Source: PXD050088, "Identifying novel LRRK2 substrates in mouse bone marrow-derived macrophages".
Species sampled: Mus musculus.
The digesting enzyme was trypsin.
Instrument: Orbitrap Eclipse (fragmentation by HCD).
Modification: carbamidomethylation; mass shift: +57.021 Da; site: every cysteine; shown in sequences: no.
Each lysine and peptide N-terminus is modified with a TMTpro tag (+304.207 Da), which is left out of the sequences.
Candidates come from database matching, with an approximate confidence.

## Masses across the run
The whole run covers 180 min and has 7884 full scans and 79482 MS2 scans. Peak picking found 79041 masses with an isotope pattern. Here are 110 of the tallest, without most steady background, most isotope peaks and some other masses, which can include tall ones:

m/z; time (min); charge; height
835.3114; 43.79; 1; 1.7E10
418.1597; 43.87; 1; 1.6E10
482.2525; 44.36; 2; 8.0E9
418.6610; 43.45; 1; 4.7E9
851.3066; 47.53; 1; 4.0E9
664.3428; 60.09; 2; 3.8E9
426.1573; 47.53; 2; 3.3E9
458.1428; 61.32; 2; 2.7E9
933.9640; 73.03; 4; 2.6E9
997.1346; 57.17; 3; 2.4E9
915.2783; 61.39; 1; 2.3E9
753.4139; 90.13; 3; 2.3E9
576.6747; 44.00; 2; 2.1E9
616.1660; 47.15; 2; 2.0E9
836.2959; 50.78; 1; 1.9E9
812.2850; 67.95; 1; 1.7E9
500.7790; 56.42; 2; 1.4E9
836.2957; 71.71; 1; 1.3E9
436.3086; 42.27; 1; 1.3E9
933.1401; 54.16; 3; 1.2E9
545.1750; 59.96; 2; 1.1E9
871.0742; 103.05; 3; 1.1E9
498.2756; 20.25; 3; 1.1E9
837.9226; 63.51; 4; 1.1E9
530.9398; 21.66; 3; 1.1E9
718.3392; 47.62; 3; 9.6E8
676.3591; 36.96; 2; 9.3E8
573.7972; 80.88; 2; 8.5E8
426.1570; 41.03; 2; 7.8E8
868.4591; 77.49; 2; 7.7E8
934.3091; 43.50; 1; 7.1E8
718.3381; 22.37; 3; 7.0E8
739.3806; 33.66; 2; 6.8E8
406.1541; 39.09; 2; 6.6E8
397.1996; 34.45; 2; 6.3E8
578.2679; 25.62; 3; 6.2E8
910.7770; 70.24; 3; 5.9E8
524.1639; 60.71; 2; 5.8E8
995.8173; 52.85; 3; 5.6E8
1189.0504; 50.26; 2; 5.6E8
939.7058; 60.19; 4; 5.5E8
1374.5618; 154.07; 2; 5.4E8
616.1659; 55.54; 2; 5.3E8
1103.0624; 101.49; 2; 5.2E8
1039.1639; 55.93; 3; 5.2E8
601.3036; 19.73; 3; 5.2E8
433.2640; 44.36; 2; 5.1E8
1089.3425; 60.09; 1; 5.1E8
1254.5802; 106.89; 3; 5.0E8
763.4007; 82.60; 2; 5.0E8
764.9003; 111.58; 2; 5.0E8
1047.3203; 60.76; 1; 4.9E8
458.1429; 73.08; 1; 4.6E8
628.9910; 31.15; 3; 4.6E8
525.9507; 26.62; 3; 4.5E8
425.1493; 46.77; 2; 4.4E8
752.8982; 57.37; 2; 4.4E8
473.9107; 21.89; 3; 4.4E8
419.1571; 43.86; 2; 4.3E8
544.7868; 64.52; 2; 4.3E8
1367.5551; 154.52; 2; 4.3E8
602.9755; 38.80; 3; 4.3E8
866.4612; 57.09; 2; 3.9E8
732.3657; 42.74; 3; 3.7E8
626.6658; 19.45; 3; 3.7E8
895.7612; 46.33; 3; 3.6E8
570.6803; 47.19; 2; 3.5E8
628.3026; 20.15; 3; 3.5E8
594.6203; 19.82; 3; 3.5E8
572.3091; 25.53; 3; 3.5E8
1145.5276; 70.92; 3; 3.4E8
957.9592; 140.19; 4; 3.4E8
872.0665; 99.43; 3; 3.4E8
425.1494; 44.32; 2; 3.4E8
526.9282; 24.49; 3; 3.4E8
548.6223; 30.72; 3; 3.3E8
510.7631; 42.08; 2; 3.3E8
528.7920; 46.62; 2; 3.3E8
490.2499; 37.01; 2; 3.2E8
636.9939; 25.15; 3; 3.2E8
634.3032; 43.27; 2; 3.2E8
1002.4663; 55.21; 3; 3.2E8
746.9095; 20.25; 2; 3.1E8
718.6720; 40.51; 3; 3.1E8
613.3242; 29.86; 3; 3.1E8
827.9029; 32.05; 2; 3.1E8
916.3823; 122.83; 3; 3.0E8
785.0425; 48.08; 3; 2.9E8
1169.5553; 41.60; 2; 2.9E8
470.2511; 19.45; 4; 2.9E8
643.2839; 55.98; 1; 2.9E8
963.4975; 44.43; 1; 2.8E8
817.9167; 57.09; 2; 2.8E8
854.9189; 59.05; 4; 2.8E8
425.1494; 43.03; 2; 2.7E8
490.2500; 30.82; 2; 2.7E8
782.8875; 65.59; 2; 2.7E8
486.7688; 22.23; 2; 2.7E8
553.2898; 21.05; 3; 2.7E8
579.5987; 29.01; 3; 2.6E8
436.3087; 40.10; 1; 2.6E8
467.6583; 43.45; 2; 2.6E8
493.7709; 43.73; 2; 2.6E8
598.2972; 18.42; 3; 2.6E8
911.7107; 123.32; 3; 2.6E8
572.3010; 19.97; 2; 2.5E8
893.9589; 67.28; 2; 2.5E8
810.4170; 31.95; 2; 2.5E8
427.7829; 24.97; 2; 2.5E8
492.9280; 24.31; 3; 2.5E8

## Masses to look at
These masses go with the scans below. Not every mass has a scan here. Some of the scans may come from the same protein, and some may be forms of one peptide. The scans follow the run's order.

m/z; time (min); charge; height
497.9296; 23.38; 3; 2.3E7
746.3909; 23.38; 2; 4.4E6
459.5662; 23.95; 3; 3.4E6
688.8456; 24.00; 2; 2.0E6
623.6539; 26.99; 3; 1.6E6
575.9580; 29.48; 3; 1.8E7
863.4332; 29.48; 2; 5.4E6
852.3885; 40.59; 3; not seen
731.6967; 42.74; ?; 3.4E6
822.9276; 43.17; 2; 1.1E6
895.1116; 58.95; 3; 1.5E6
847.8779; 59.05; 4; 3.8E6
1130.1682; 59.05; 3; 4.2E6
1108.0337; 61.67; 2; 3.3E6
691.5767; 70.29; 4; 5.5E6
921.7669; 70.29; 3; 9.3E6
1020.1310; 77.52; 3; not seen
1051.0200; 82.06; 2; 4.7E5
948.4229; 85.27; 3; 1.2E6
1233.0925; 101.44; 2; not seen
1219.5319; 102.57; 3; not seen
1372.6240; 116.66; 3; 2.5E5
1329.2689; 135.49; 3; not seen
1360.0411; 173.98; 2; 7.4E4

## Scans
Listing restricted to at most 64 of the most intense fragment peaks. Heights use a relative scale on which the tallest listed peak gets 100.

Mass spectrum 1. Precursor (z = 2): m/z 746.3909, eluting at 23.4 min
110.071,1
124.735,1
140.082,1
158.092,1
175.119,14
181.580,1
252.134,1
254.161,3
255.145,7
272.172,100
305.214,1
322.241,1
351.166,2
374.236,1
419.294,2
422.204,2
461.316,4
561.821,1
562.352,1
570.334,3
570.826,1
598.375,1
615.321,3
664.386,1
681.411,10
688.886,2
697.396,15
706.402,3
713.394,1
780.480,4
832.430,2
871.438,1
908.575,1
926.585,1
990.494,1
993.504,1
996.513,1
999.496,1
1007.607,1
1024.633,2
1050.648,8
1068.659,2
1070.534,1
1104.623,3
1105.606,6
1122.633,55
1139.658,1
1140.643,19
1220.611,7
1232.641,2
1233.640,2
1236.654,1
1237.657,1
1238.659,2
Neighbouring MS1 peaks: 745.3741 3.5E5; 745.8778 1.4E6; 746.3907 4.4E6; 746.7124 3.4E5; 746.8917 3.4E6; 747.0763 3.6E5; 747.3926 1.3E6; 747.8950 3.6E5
Match: RHT(+79.97)VGVADPR [0.99]
From: Serine/threonine-protein kinase SIK3 (Sik3, Q6P4S6)
Peak annotations: y2 = 272.172, b8-H3PO4 = 1122.633, p-H3PO4++ = 697.396, y1 = 175.119, b3-H3PO4 = 681.411, y2-NH3 = 255.145, b8 = 1220.611, b1 = 461.316, b4-H3PO4 = 780.480, y2-H2O = 254.161, b2 = 598.375, y1-NH3 = 158.092, intact tag = 305.214, y7 = 713.394, b7-H3PO4 = 1007.607, H immonium = 110.071, b8-H3PO4++ = 561.821

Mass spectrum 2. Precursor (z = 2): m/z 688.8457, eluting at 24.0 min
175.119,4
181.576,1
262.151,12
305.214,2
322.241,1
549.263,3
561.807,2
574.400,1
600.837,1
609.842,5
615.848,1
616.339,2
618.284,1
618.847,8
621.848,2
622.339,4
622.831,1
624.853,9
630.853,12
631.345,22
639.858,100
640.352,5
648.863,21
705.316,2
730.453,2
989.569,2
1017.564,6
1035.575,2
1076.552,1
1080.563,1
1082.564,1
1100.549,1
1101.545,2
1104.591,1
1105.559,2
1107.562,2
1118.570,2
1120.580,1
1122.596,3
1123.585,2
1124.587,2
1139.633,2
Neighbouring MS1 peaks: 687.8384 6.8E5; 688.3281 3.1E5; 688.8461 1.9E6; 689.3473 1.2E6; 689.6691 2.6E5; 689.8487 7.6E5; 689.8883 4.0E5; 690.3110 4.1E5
Match: LRSS(+79.97)ASESR [0.85]; LRS(+79.97)SASESR [0.10]
From: IQ motif and SEC7 domain-containing protein 2 (Iqsec2, Q5DU25)
Peak annotations (best match): p-H3PO4++ = 639.858, y2 = 262.151, b7-H3PO4 = 1017.564, y1 = 175.119, y5 = 549.263, b4-H3PO4 = 730.453, intact tag = 305.214, y7-H3PO4 = 705.316, b2 = 574.400, b8-H3PO4 = 1104.591, y6-H3PO4 = 618.284

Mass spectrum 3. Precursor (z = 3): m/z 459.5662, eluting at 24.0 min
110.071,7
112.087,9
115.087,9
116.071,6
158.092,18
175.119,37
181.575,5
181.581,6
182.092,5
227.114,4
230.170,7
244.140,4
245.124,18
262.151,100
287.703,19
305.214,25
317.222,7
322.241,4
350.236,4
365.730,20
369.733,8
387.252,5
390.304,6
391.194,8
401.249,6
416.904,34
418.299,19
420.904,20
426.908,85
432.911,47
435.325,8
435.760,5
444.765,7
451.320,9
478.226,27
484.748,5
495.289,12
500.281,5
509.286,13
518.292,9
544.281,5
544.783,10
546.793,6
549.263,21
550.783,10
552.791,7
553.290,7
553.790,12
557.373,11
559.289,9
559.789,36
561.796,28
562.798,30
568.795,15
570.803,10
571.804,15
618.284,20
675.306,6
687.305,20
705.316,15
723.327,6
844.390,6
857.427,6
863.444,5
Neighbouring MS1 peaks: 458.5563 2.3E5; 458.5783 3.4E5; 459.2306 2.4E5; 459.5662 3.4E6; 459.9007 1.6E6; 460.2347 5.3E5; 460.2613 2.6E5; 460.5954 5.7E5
Same neutral mass as scan 2, at another charge and at about the same time. Recurring here: that scan's y1, y2 and y5.
Match: LRSS(+79.97)ASESR [0.90]; LRS(+79.97)SASESR [0.05]
From: IQ motif and SEC7 domain-containing protein 2 (Iqsec2, Q5DU25)
Peak annotations (best match): y2 = 262.151, p-H3PO4+++ = 426.908, y1 = 175.119, y4 = 478.226, intact tag = 305.214, y5 = 549.263, y6-H3PO4 = 618.284, b4-H3PO4++ = 365.730, b2++ = 287.703, b1 = 418.299, y1-NH3 = 158.092, y2-NH3 = 245.124, y7-H3PO4 = 705.316, b7-H3PO4++ = 509.286, b2-NH3 = 557.373, R-NH3 immonium = 112.087, y3 = 391.194, b6-H3PO4++ = 444.765, b5-H3PO4++ = 401.249, a1 = 390.304, b6-H2O++ = 484.748, y2-H2O = 244.140

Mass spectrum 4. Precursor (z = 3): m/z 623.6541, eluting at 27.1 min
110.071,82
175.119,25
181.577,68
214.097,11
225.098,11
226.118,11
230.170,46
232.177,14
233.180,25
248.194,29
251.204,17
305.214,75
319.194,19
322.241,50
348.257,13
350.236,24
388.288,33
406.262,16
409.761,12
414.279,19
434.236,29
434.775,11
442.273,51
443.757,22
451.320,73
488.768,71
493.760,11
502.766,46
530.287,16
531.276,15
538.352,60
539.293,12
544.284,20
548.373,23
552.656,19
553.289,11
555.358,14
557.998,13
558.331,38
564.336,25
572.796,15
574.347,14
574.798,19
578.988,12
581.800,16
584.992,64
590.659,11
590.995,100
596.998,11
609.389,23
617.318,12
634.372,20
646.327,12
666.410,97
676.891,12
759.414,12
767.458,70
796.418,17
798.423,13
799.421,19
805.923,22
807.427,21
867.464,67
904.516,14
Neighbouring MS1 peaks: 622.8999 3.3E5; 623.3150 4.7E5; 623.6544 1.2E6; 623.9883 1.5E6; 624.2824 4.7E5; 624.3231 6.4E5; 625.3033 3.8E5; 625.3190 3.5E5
Match: HLS(+79.97)QDHTGASK [0.99]
From: Histone-lysine N-methyltransferase, H3 lysine-79 specific (Dot1l, H9LAN6)
Peak annotations: p-H3PO4+++ = 590.995, y4 = 666.410, H immonium = 110.071, intact tag = 305.214, y1 = 451.320, y5 = 767.458, b5-H3PO4 = 867.464, y2 = 538.352, b1 = 442.273, b6-H3PO4++ = 502.766, b5-H3PO4++ = 434.236, y3 = 609.389, y6-H2O++ = 443.757, a1 = 414.279, b8-H3PO4++ = 581.800, b2 = 555.358, y6 = 904.516, b9-H3PO4++ = 617.318, b7-H3PO4++ = 553.289

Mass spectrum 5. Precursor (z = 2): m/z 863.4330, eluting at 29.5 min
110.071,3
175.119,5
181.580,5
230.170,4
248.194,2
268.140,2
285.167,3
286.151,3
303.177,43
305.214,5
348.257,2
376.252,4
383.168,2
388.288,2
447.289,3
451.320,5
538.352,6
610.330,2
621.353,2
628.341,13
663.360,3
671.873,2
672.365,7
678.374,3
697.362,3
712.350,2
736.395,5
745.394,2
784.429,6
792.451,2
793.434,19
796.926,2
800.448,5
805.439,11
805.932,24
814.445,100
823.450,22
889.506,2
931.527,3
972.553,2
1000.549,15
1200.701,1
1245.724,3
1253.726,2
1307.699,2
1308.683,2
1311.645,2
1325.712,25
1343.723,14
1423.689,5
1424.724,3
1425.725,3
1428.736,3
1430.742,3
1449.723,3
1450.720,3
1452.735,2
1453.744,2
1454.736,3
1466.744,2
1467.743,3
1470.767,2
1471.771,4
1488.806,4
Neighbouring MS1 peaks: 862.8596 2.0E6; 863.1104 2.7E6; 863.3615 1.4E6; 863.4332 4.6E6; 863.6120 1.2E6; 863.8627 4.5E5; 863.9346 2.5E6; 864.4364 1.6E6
Match: AASSGPRS(+79.97)PLDQR [0.99]
From: Chromodomain-helicase-DNA-binding protein 1 (Chd1, P40201)
Peak annotations: p-H3PO4++ = 814.445, y2 = 303.177, b11-H3PO4 = 1325.712, b8-H3PO4 = 1000.549, y5 = 628.341, y1 = 175.119, b11 = 1423.689, intact tag = 305.214, b1 = 376.252, y2-NH3 = 286.151, b11-H3PO4++ = 663.360, b7 = 931.527, y6-H3PO4 = 697.362, y2-H2O = 285.167, b2 = 447.289, b5 = 678.374, a1 = 348.257, b4 = 621.353, b11++ = 712.350, y5-H2O = 610.330

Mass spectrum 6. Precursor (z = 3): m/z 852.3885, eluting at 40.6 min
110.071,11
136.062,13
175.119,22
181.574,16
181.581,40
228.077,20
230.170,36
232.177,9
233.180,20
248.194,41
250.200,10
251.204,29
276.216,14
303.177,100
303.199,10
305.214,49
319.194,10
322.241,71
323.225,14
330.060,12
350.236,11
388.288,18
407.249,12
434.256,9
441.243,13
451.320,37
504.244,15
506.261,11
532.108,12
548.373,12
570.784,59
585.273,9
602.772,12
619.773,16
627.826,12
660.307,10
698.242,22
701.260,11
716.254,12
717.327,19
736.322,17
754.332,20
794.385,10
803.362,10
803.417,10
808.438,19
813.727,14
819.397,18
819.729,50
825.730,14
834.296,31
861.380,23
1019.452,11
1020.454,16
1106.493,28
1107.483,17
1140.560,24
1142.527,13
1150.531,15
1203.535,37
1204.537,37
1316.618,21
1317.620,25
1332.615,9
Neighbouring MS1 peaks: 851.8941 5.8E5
Match: not identified

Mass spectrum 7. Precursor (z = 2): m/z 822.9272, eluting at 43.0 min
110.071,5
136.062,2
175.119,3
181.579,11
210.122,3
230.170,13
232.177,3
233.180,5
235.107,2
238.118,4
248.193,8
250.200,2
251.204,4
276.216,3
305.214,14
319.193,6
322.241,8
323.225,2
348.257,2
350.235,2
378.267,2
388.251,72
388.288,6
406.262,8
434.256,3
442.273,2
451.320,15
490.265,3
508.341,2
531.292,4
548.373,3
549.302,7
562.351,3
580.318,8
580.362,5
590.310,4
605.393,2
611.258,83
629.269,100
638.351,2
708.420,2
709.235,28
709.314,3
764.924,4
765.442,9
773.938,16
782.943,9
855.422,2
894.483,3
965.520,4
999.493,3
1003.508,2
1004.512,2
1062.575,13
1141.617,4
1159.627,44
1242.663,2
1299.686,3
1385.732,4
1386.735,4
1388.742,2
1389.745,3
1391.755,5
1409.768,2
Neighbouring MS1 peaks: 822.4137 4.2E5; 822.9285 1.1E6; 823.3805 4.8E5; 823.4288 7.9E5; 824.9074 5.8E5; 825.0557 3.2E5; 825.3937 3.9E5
Match: T(+79.97)PPAEGQEK [0.99]
From: Translin-associated protein X (Tsnax, Q9QZE7)
Peak annotations: y8 = 1159.627, p-H3PO4++ = 773.938, y1 = 451.320, intact tag = 305.214, y7 = 1062.575, y4 = 765.442, y8++ = 580.318, y2 = 580.362, y6 = 965.520, y8-H2O = 1141.617, y5 = 894.483, y2-H2O = 562.351, y3 = 708.420

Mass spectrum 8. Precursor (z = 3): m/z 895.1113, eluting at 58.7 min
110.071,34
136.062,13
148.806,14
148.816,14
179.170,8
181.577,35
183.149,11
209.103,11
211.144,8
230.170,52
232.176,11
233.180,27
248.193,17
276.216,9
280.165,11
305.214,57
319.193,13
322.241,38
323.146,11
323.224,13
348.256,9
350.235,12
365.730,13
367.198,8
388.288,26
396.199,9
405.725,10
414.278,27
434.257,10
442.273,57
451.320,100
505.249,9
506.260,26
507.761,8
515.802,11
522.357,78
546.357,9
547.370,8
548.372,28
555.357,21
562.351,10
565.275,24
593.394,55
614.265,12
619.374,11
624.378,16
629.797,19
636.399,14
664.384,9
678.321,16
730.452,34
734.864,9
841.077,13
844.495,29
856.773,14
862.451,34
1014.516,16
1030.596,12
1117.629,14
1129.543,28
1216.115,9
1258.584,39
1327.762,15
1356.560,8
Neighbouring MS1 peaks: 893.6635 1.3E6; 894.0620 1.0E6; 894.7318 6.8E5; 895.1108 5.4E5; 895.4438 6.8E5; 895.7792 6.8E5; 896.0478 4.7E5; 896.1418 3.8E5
Match: HLS(+79.97)STSDDEPLSSVNHAAK [0.45]; HLSS(+79.97)TSDDEPLSSVNHAAK [0.25]; HLSSTS(+79.97)DDEPLSSVNHAAK [0.15]; HLSST(+79.97)SDDEPLSSVNHAAK [0.15]
From: Cap-specific mRNA (nucleoside-2'-O-)-methyltransferase 1 (Cmtr1, Q9DBC3)
Peak annotations (best match): y1 = 451.320, y2 = 522.357, intact tag = 305.214, b1 = 442.273, y3 = 593.394, b9-H3PO4 = 1258.584, p-H3PO4+++ = 862.451, y4 = 730.452, H immonium = 110.071, y5 = 844.495, b8-H3PO4 = 1129.543, a1 = 414.278, b8-H3PO4++ = 565.275, b2 = 555.357, b9-H3PO4++ = 629.797, b10-H3PO4++ = 678.321, b3-H3PO4 = 624.378, b7-H3PO4 = 1014.516, y10 = 1327.762, y8 = 1117.629, y4++ = 365.730, y7 = 1030.596, b8++ = 614.265, y7++ = 515.802, internal PL-CO = 183.149, internal NHA = 323.146, internal HA = 209.103, y10++ = 664.384, b11-H3PO4++ = 734.864, b9 = 1356.560, internal PL = 211.144, b7-H3PO4++ = 507.761

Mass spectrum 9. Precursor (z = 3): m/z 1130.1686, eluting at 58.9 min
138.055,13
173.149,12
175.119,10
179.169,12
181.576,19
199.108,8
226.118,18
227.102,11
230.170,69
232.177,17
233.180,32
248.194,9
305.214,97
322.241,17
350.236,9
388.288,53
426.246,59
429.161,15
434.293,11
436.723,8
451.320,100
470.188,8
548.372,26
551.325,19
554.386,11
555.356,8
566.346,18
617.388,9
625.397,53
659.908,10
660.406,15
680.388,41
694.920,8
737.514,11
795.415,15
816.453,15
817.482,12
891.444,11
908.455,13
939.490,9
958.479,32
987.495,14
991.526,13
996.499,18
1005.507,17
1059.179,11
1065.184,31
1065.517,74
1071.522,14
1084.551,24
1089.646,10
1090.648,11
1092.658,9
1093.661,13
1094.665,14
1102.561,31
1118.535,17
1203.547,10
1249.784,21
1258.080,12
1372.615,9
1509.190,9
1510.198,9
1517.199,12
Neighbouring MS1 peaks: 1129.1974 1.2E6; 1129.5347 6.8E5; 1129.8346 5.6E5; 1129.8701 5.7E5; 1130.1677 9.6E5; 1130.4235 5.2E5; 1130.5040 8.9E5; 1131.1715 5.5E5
Match: KRQIDS(+79.97)S(+79.97)EDEDDEDYDNDK [0.98]
From: Chromodomain-helicase-DNA-binding protein 1 (Chd1, P40201)
Peak annotations: y1 = 451.320, intact tag = 305.214, b5++ = 625.397, y3 = 680.388, y5 = 958.479, b5 = 1249.784, y2 = 566.346, b6-H3PO4++ isotope = 660.406, y4 = 795.415, y1-NH3 = 434.293, b1 = 737.514, b6-H3PO4++ = 659.908

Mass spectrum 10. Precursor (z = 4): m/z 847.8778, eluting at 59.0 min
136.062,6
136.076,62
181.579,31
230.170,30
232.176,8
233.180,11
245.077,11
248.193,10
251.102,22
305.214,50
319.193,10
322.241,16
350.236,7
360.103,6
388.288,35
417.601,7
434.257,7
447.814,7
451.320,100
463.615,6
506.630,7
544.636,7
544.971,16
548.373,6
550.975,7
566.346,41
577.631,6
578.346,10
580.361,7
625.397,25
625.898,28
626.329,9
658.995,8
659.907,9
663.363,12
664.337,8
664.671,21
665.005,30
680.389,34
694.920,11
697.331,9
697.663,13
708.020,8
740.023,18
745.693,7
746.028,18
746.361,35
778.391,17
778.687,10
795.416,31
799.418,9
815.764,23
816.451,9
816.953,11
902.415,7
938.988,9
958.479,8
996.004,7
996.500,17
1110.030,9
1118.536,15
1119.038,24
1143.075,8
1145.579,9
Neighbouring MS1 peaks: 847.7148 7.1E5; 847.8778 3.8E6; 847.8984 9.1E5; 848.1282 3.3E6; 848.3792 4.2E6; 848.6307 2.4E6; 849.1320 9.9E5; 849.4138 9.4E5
The same neutral mass as scan 9, in a different charge state and at about the same time. The peaks in common include that scan's b5++, y1, y2, y3, y4 and y5.
Match: KRQIDS(+79.97)S(+79.97)EDEDDEDYDNDK [0.85]
From: Chromodomain-helicase-DNA-binding protein 1 (Chd1, P40201)
Peak annotations: y1 = 451.320, Y immonium = 136.076, intact tag = 305.214, y2 = 566.346, y3 = 680.389, y4 = 795.416, b5++ isotope = 625.898, b5++ = 625.397, y4-NH3 = 778.391, y3-NH3 = 663.363, b6-H3PO4++ = 659.907, y5 = 958.479, internal DED = 360.103

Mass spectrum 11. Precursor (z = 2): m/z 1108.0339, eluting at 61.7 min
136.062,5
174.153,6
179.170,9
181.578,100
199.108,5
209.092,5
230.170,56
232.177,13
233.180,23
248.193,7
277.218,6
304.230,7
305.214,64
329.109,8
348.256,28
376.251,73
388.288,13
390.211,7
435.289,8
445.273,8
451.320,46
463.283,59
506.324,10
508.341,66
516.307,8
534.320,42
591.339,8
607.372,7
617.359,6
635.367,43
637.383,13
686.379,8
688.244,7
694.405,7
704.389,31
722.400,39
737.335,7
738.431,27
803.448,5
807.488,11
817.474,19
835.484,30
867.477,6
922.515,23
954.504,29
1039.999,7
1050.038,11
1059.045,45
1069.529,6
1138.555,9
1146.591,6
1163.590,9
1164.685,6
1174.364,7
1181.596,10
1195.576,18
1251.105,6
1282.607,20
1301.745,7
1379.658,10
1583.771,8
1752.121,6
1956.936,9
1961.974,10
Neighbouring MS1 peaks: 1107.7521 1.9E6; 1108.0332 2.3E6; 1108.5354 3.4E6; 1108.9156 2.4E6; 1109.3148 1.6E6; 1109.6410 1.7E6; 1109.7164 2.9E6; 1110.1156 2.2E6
Match: ASATSLSGS(+79.97)DSETEGK [0.98]
From: Cap-specific mRNA (nucleoside-2'-O-)-methyltransferase 1 (Cmtr1, Q9DBC3)
Peak annotations: b1 = 376.251, y2 = 508.341, intact tag = 305.214, b2 = 463.283, y1 = 451.320, p-H3PO4++ = 1059.045, b4 = 635.367, b3 = 534.320, b5 = 722.400, b5-H2O = 704.389, b6 = 835.484, y6 = 954.504, a1 = 348.256, y4 = 738.431, b7 = 922.515, y10-H3PO4 = 1282.607, b6-H2O = 817.474, y9-H3PO4 = 1195.576, y3 = 637.383, a6 = 807.488, a3 = 506.324, b12-H3PO4 = 1379.658, b10-H3PO4 = 1163.590, y8-H3PO4 = 1138.555, a2 = 435.289, b2-H2O = 445.273, y13-H3PO4 = 1583.771, b3-H2O = 516.307, a4 = 607.372, a5 = 694.405, y5 = 867.477, y7 = 1069.529, b4-H2O = 617.359

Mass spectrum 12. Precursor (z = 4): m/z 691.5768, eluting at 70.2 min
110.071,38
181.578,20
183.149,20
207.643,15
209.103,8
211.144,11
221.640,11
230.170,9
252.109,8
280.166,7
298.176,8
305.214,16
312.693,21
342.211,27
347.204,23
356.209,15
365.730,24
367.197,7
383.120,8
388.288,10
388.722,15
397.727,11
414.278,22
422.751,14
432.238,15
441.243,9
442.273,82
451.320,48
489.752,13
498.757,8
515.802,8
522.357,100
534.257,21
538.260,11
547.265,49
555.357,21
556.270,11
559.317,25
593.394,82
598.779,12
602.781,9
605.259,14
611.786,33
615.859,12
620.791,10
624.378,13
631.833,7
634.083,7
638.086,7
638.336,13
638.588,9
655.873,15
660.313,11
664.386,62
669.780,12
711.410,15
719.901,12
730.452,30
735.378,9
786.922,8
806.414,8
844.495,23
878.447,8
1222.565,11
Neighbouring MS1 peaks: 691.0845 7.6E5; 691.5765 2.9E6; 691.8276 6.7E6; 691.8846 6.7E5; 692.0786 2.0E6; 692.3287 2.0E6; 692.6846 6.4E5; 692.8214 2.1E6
Match: HLS(+79.97)STS(+79.97)DDEPLSSVNHAAK [0.80]; HLSS(+79.97)TS(+79.97)DDEPLSSVNHAAK [0.10]; HLS(+79.97)ST(+79.97)SDDEPLSSVNHAAK [0.05]
From: Cap-specific mRNA (nucleoside-2'-O-)-methyltransferase 1 (Cmtr1, Q9DBC3)
Peak annotations (best match): y2 = 522.357, y3 = 593.394, b1 = 442.273, y10++ = 664.386, y1 = 451.320, H immonium = 110.071, y4 = 730.452, y8++ = 559.317, y4++ = 365.730, y5 = 844.495, a1 = 414.278, b2 = 555.357, b3-H3PO4++ = 312.693, internal PL-CO = 183.149, intact tag = 305.214, b4-H3PO4++ = 356.209, b4-H3PO4 = 711.410, y10-NH3++ = 655.873, y5++ = 422.751, b8-H3PO4++ = 605.259, b3-H3PO4 = 624.378, y9++ = 615.859, b9-H3PO4++ = 669.780, y11-H2O++ = 719.901, b1++ = 221.640, internal PL = 211.144, y14-H3PO4++ = 878.447, internal NH = 252.109, y7++ = 515.802, internal PLS = 298.176, internal HA = 209.103, internal PLS-H2O = 280.166

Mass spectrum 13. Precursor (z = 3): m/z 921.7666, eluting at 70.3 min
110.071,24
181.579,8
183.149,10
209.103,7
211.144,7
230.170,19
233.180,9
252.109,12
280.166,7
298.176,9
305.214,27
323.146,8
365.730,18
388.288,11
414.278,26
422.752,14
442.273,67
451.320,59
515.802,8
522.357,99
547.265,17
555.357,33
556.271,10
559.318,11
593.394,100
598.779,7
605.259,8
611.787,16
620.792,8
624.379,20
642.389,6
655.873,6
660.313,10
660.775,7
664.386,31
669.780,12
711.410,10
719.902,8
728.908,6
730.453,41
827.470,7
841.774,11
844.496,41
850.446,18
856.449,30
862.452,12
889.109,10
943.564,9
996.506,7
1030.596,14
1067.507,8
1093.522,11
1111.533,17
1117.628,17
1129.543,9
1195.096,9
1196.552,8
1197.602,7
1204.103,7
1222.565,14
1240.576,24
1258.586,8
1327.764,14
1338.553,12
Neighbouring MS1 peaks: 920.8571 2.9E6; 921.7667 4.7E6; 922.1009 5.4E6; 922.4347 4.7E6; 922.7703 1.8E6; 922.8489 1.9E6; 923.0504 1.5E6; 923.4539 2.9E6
Match: HLSS(+79.97)TS(+79.97)DDEPLSSVNHAAK [0.50]; HLSS(+79.97)T(+79.97)SDDEPLSSVNHAAK [0.20]; HLSST(+79.97)S(+79.97)DDEPLSSVNHAAK [0.20]
From: Cap-specific mRNA (nucleoside-2'-O-)-methyltransferase 1 (Cmtr1, Q9DBC3)
Peak annotations (best match): y3 = 593.394, y2 = 522.357, b1 = 442.273, y1 = 451.320, y5 = 844.496, y4 = 730.453, b2 = 555.357, y10++ = 664.386, intact tag = 305.214, a1 = 414.278, H immonium = 110.071, b3-H2O = 624.379, y4++ = 365.730, y8 = 1117.628, y10 = 1327.764, y7 = 1030.596, y5++ = 422.752, b9-H3PO4++ = 669.780, b9-H3PO4 = 1338.553, internal NH = 252.109, y8++ = 559.318, internal PL-CO = 183.149, b4-H3PO4 = 711.410, p-H3PO4+++ = 889.109, internal PLS = 298.176, y6 = 943.564, y11-H2O++ = 719.902, b8-H3PO4++ = 605.259, internal NHA = 323.146, y7++ = 515.802, internal HA = 209.103, y5-NH3 = 827.470, internal PL = 211.144, internal PLS-H2O = 280.166, y11++ = 728.908, b3 = 642.389, y10-NH3++ = 655.873

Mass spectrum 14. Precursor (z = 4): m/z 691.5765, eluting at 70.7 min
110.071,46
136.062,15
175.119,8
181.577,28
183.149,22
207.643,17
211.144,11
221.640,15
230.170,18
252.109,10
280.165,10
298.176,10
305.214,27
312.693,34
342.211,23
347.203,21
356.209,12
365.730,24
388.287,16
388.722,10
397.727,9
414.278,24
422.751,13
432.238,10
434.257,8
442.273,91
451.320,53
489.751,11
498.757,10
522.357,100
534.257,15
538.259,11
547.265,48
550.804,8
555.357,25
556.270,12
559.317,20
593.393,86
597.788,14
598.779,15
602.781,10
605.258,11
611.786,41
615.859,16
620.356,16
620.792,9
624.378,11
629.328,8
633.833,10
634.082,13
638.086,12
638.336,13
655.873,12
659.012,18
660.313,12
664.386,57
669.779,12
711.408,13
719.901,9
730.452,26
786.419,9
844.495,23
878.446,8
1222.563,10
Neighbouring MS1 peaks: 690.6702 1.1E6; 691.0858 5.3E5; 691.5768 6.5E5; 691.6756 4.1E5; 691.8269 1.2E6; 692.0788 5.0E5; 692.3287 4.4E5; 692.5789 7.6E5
Match: HLS(+79.97)STS(+79.97)DDEPLSSVNHAAK [0.75]; HLSS(+79.97)TS(+79.97)DDEPLSSVNHAAK [0.10]; HLS(+79.97)ST(+79.97)SDDEPLSSVNHAAK [0.10]
From: Cap-specific mRNA (nucleoside-2'-O-)-methyltransferase 1 (Cmtr1, Q9DBC3)
Peak annotations (best match): y2 = 522.357, b1 = 442.273, y3 = 593.393, y10++ = 664.386, y1 = 451.320, H immonium = 110.071, b3-H3PO4++ = 312.693, intact tag = 305.214, y4 = 730.452, b2 = 555.357, a1 = 414.278, y4++ = 365.730, y5 = 844.495, internal PL-CO = 183.149, y8++ = 559.317, y9++ = 615.859, b1++ = 221.640, y5++ = 422.751, b4-H3PO4 = 711.408, b4-H3PO4++ = 356.209, b9-H3PO4++ = 669.779, y10-NH3++ = 655.873, b8-H3PO4++ = 605.258, internal PL = 211.144, b3-H3PO4 = 624.378, internal PLS = 298.176, internal PLS-H2O = 280.165, internal NH = 252.109, y11-H2O++ = 719.901, y12++ = 786.419, y14-H3PO4++ = 878.446, y8-NH3++ = 550.804

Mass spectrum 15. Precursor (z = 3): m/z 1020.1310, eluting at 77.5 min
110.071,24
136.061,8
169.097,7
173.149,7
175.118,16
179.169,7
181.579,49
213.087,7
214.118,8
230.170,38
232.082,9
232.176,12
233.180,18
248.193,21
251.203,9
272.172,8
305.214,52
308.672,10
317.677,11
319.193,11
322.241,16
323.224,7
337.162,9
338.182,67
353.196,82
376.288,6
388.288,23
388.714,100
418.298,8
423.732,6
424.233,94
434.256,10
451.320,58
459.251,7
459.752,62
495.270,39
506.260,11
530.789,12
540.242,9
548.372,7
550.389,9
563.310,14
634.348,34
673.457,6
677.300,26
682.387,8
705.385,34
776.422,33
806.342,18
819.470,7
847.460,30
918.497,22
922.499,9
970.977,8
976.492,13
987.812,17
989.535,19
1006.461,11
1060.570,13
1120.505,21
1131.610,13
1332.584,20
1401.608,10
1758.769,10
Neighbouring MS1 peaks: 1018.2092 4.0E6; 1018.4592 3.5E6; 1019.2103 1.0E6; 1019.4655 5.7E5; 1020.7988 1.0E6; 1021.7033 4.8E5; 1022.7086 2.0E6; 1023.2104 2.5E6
Match: GGGSAAAAAAAAASGGGVS(+79.97)PDNSIEHSDYR [0.95]; GGGSAAAAAAAAAS(+79.97)GGGVSPDNSIEHSDYR [0.05]
From: Pre-B-cell leukemia transcription factor 2 (Pbx2, O35984)
Peak annotations (best match): y2 = 338.182, intact tag = 305.214, b6 = 705.385, b5 = 634.348, b7 = 776.422, b8 = 847.460, y5 = 677.300, H immonium = 110.071, b9 = 918.497, y9 = 1120.505, y11 = 1332.584, b10 = 989.535, y6 = 806.342, y1 = 175.118, b4 = 563.310, b11 = 1060.570, b12 = 1131.610, y8 = 1006.461, y12-H3PO4 = 1401.608, y17-H3PO4 = 1758.769, y4 = 540.242, internal AAA = 214.118, a8 = 819.470

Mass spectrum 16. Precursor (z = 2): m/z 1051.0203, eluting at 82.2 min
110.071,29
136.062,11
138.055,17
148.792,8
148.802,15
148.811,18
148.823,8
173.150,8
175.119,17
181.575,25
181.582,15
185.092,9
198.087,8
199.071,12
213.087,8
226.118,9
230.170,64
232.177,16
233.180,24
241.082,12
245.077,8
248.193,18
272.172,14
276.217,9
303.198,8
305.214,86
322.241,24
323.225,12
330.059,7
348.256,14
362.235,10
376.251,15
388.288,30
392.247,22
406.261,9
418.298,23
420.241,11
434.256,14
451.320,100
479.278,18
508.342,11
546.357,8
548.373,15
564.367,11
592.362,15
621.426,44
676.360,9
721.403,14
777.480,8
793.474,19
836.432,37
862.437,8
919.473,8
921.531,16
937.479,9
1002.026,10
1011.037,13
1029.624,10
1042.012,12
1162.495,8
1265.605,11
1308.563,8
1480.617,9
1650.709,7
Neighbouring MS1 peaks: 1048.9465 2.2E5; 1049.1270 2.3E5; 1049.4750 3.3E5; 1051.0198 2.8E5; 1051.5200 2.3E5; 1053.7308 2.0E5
Match: SSLEDTY(+79.97)GAGDGLK [0.99]
From: IQ motif and SEC7 domain-containing protein 2 (Iqsec2, Q5DU25)
Peak annotations: y1 = 451.320, intact tag = 305.214, y3 = 621.426, b5 = 836.432, b1 = 392.247, y5 = 793.474, b2 = 479.278, y7 = 921.531, b3 = 592.362, b4 = 721.403, p-H2O++ = 1042.012, y9 = 1265.605, a3 = 564.367, p-H3PO4++ = 1002.026, b11 = 1480.617, b6 = 937.479, b7-H2O = 1162.495, b9 = 1308.563, b6-H2O = 919.473, b13 = 1650.709

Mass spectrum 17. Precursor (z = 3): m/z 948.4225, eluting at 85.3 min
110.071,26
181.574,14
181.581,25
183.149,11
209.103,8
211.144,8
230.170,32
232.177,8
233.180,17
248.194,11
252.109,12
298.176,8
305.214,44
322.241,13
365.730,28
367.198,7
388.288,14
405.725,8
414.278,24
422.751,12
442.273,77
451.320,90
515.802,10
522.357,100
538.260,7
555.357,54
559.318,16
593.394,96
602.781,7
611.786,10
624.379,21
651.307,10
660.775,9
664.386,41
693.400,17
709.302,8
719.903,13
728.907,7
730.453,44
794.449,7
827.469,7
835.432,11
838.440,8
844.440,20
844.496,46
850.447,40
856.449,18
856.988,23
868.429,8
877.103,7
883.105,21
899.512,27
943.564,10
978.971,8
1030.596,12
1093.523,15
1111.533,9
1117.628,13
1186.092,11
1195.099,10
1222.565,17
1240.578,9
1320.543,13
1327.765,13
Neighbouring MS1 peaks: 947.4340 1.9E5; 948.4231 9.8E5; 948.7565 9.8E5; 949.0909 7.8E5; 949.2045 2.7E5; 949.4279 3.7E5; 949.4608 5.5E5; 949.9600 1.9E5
Match: HLS(+79.97)S(+79.97)TS(+79.97)DDEPLSSVNHAAK [0.35]; HLSS(+79.97)T(+79.97)S(+79.97)DDEPLSSVNHAAK [0.25]; HLS(+79.97)ST(+79.97)S(+79.97)DDEPLSSVNHAAK [0.20]; HLS(+79.97)S(+79.97)T(+79.97)SDDEPLSSVNHAAK [0.20]
From: Cap-specific mRNA (nucleoside-2'-O-)-methyltransferase 1 (Cmtr1, Q9DBC3)
Peak annotations (best match): y2 = 522.357, y3 = 593.394, y1 = 451.320, b1 = 442.273, b2 = 555.357, y5 = 844.496, y4 = 730.453, intact tag = 305.214, y10++ = 664.386, y4++ = 365.730, H immonium = 110.071, a1 = 414.278, b3-H3PO4 = 624.379, y8++ = 559.318, y8 = 1117.628, y11-H2O++ = 719.903, y10 = 1327.765, y5++ = 422.751, y7 = 1030.596, internal NH = 252.109, internal PL-CO = 183.149, y6 = 943.564, y7++ = 515.802, internal PLS = 298.176, internal HA = 209.103, internal PL = 211.144, y11++ = 728.907, y5-NH3 = 827.469

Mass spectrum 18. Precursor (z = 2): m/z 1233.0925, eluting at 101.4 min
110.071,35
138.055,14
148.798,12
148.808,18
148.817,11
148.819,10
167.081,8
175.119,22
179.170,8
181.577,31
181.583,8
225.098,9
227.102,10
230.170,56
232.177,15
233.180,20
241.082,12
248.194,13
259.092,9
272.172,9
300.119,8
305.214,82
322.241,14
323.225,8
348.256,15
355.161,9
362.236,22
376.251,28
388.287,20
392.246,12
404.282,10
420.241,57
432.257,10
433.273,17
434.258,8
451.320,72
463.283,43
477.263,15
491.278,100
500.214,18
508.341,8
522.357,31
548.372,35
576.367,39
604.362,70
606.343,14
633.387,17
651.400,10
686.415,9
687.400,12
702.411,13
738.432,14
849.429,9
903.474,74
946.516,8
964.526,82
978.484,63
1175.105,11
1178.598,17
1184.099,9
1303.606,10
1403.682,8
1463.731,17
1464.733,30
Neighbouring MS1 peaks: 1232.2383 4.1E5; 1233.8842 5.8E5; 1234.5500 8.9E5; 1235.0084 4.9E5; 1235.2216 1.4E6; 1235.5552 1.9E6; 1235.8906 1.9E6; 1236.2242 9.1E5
Match: GELPSDPAFS(+79.97)DPESEAK picked at isotope +1 [0.99]
From: Histone-lysine N-methyltransferase, H3 lysine-79 specific (Dot1l, H9LAN6)
Peak annotations: b2 = 491.278, intact tag = 305.214, y6 = 964.526, b6 = 903.474, y1 = 451.320, b3 = 604.362, a2 = 463.283, a3 = 576.367, y2 = 522.357, y11-H3PO4 isotope = 1464.733, b1 = 362.236, y11-H3PO4 = 1463.731, y3-H2O = 633.387, y4 = 738.432, y3 = 651.400, internal PSD = 300.119, y6-H2O = 946.516

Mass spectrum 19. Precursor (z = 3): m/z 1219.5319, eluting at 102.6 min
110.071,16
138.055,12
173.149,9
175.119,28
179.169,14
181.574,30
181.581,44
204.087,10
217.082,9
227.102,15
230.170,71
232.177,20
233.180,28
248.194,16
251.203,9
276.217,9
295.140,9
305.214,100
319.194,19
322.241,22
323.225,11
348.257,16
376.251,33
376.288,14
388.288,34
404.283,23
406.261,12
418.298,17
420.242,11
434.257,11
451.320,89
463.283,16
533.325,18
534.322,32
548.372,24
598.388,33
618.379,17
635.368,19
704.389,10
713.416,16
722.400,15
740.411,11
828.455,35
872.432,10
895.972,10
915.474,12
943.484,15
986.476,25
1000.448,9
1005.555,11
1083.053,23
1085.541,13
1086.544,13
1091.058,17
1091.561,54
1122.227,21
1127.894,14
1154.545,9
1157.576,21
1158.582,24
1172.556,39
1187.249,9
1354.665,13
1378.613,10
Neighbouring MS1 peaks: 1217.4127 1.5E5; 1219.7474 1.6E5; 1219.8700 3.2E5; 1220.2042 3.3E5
Match: ASATSLS(+79.97)GS(+79.97)DS(+79.97)ETEGKQPCSDDFK [0.40]; ASATSLS(+79.97)GS(+79.97)DSET(+79.97)EGKQPCSDDFK [0.15]; ASATSLS(+79.97)GSDS(+79.97)ET(+79.97)EGKQPCSDDFK [0.15]; ASATSLSGS(+79.97)DS(+79.97)ET(+79.97)EGKQPCSDDFK [0.05]
From: Cap-specific mRNA (nucleoside-2'-O-)-methyltransferase 1 (Cmtr1, Q9DBC3), if the peptide is right
Peak annotations (best match): intact tag = 305.214, y1 = 451.320, y7 = 1172.556, b1 = 376.251, y2 = 598.388, b3 = 534.322, b4 = 635.368, y3 = 713.416, b2 = 463.283, a1 = 348.257, b5 = 722.400, y5 = 915.474, b5-H2O = 704.389, y7-H2O = 1154.545

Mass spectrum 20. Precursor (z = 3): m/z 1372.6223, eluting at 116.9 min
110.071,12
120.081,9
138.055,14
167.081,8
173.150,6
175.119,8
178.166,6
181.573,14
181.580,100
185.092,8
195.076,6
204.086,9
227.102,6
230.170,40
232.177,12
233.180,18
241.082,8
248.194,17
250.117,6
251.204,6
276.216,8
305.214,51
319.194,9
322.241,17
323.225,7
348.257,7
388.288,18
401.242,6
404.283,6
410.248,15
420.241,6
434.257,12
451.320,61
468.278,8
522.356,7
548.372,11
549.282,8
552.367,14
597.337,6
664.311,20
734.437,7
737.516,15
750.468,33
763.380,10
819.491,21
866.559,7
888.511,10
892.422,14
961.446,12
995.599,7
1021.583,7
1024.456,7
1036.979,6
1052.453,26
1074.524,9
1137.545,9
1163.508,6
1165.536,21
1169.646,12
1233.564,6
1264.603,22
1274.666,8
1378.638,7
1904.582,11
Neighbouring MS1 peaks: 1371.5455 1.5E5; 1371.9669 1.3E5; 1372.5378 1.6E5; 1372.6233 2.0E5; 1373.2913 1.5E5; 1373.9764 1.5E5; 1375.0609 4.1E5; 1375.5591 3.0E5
Match: EDDVECIVNQDELAM(+15.99)NYQEQSPSPSS(+79.97)PTTK [0.45]; EDDVECIVNQDELAM(+15.99)NYQEQS(+79.97)PSPSSPTTK [0.20]; EDDVECIVNQDELAM(+15.99)NYQEQSPS(+79.97)PSSPTTK [0.20]
From: Sodium/hydrogen exchanger 9 (Slc9a9, Q8BZ00)
Peak annotations (best match): y1 = 451.320, intact tag = 305.214, y4 = 750.468, b6 = 1052.453, b8 = 1264.603, b7 = 1165.536, y5-H3PO4 = 819.491, b3 = 664.311, y5-H3PO4++ = 410.248, y2 = 552.367, b5 = 892.422, b1 = 434.257, b4 = 763.380, a7 = 1137.545, b2 = 549.282, b9 = 1378.638, a6 = 1024.456

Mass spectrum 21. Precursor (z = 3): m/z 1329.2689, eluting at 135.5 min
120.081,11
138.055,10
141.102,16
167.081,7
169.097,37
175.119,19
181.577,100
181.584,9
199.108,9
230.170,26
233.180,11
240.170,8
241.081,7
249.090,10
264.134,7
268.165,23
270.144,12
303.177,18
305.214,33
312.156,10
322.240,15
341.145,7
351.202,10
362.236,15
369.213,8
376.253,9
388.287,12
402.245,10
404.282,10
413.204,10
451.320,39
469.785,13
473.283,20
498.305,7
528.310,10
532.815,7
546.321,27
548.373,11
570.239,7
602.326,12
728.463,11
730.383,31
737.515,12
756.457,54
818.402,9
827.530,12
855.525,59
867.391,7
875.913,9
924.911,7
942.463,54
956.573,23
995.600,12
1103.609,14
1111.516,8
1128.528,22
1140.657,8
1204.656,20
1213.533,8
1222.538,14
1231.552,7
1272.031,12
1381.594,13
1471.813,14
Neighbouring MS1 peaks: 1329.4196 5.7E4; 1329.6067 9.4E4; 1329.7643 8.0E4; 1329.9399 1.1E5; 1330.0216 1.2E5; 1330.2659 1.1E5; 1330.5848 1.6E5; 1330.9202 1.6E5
Match: GPSPLVTM(+15.99)TPAVPAVT(+79.97)PVDEES(+79.97)SDGEPDQEAVQR [0.40]; GPSPLVTM(+15.99)TPAVPAVT(+79.97)PVDEESS(+79.97)DGEPDQEAVQR [0.30]; GPSPLVTM(+15.99)TPAVPAVTPVDEES(+79.97)S(+79.97)DGEPDQEAVQR [0.20]
From: Serine/threonine-protein kinase SIK3 (Sik3, Q6P4S6)
Peak annotations (best match): b6 = 855.525, b5 = 756.457, y8 = 942.463, intact tag = 305.214, y6 = 730.383, b3 = 546.321, b7 = 956.573, internal PAV = 268.165, y10 = 1128.528, y4 = 473.283, b9 = 1204.656, y1 = 175.119, y2 = 303.177, b1 = 362.236, b8 = 1103.609, b12 = 1471.813, y5 = 602.326, a6 = 827.530, internal TPA = 270.144, a5 = 728.463, y3 = 402.245, internal PVD = 312.156, b3-H2O = 528.310, b9-CH4SO = 1140.657, internal TPAV = 369.213, internal PDQ = 341.145, internal PVDEE = 570.239

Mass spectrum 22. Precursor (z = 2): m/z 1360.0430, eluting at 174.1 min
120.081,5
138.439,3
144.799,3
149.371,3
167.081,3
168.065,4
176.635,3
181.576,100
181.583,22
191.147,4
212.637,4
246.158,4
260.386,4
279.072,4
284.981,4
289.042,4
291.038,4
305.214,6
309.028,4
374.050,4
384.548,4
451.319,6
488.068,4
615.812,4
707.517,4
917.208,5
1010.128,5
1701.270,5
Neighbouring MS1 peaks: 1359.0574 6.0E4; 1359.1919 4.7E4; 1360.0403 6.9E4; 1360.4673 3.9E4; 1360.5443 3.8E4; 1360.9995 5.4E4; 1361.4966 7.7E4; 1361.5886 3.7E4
Match: no confident match

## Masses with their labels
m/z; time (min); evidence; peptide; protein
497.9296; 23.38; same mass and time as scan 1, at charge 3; RHT(+79.97)VGVADPR; Sik3
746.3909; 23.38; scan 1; RHT(+79.97)VGVADPR; Sik3
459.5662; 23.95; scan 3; LRSS(+79.97)ASESR (site uncertain); Iqsec2
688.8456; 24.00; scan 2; LRSS(+79.97)ASESR (site uncertain); Iqsec2
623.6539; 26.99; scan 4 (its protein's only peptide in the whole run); HLS(+79.97)QDHTGASK; Dot1l (rests on one peptide)
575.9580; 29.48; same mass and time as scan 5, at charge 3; AASSGPRS(+79.97)PLDQR; Chd1
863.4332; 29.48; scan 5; AASSGPRS(+79.97)PLDQR; Chd1
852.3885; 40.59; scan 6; not assigned; -
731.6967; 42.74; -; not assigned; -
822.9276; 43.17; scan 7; T(+79.97)PPAEGQEK; Tsnax
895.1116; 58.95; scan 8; HLS(+79.97)STSDDEPLSSVNHAAK (site uncertain); Cmtr1
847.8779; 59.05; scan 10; KRQIDS(+79.97)S(+79.97)EDEDDEDYDNDK; Chd1
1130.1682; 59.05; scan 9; KRQIDS(+79.97)S(+79.97)EDEDDEDYDNDK; Chd1
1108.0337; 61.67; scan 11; ASATSLSGS(+79.97)DSETEGK; Cmtr1
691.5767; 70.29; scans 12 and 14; HLS(+79.97)STS(+79.97)DDEPLSSVNHAAK (site uncertain); Cmtr1
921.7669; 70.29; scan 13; HLSS(+79.97)TS(+79.97)DDEPLSSVNHAAK (site uncertain); Cmtr1
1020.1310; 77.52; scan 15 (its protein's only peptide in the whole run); GGGSAAAAAAAAASGGGVS(+79.97)PDNSIEHSDYR (site uncertain); Pbx2 (rests on one peptide)
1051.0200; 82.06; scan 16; SSLEDTY(+79.97)GAGDGLK; Iqsec2
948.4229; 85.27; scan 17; HLS(+79.97)S(+79.97)TS(+79.97)DDEPLSSVNHAAK (site uncertain); Cmtr1
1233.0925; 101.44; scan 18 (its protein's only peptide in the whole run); GELPSDPAFS(+79.97)DPESEAK picked at isotope +1; Dot1l (rests on one peptide)
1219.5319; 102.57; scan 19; ASATSLS(+79.97)GS(+79.97)DS(+79.97)ETEGKQPCSDDFK (only a guess); Cmtr1, if the peptide is right
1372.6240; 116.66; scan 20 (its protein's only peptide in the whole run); EDDVECIVNQDELAM(+15.99)NYQEQSPSPSS(+79.97)PTTK (site uncertain); Slc9a9 (rests on one peptide)
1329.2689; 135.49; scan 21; GPSPLVTM(+15.99)TPAVPAVT(+79.97)PVDEES(+79.97)SDGEPDQEAVQR (site uncertain); Sik3
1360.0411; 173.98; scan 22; not assigned; -

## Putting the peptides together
- Scans 1 and 21: 2 peptides of Serine/threonine-protein kinase SIK3 (Sik3, Q6P4S6). These scans cover residues 467-476 and 570-603 of its 1369 residues.
- Scans 2, 3 and 16: 2 peptides of IQ motif and SEC7 domain-containing protein 2 (Iqsec2, Q5DU25). These scans cover residues 360-368 and 1113-1126 of its 1478 residues.
- Scans 4 and 18: 2 peptides of Histone-lysine N-methyltransferase, H3 lysine-79 specific (Dot1l, H9LAN6). These scans cover residues 782-792 and 1028-1044 of its 1736 residues.
- Scans 5, 9 and 10: 2 peptides of Chromodomain-helicase-DNA-binding protein 1 (Chd1, P40201). These scans cover residues 209-227 and 1671-1683 of its 1711 residues.
- Scans 8, 11, 12, 13, 14 and 17: 2 peptides of Cap-specific mRNA (nucleoside-2'-O-)-methyltransferase 1 (Cmtr1, Q9DBC3). These scans cover residues 25-59 of its 837 residues. Scan 19 may belong here too.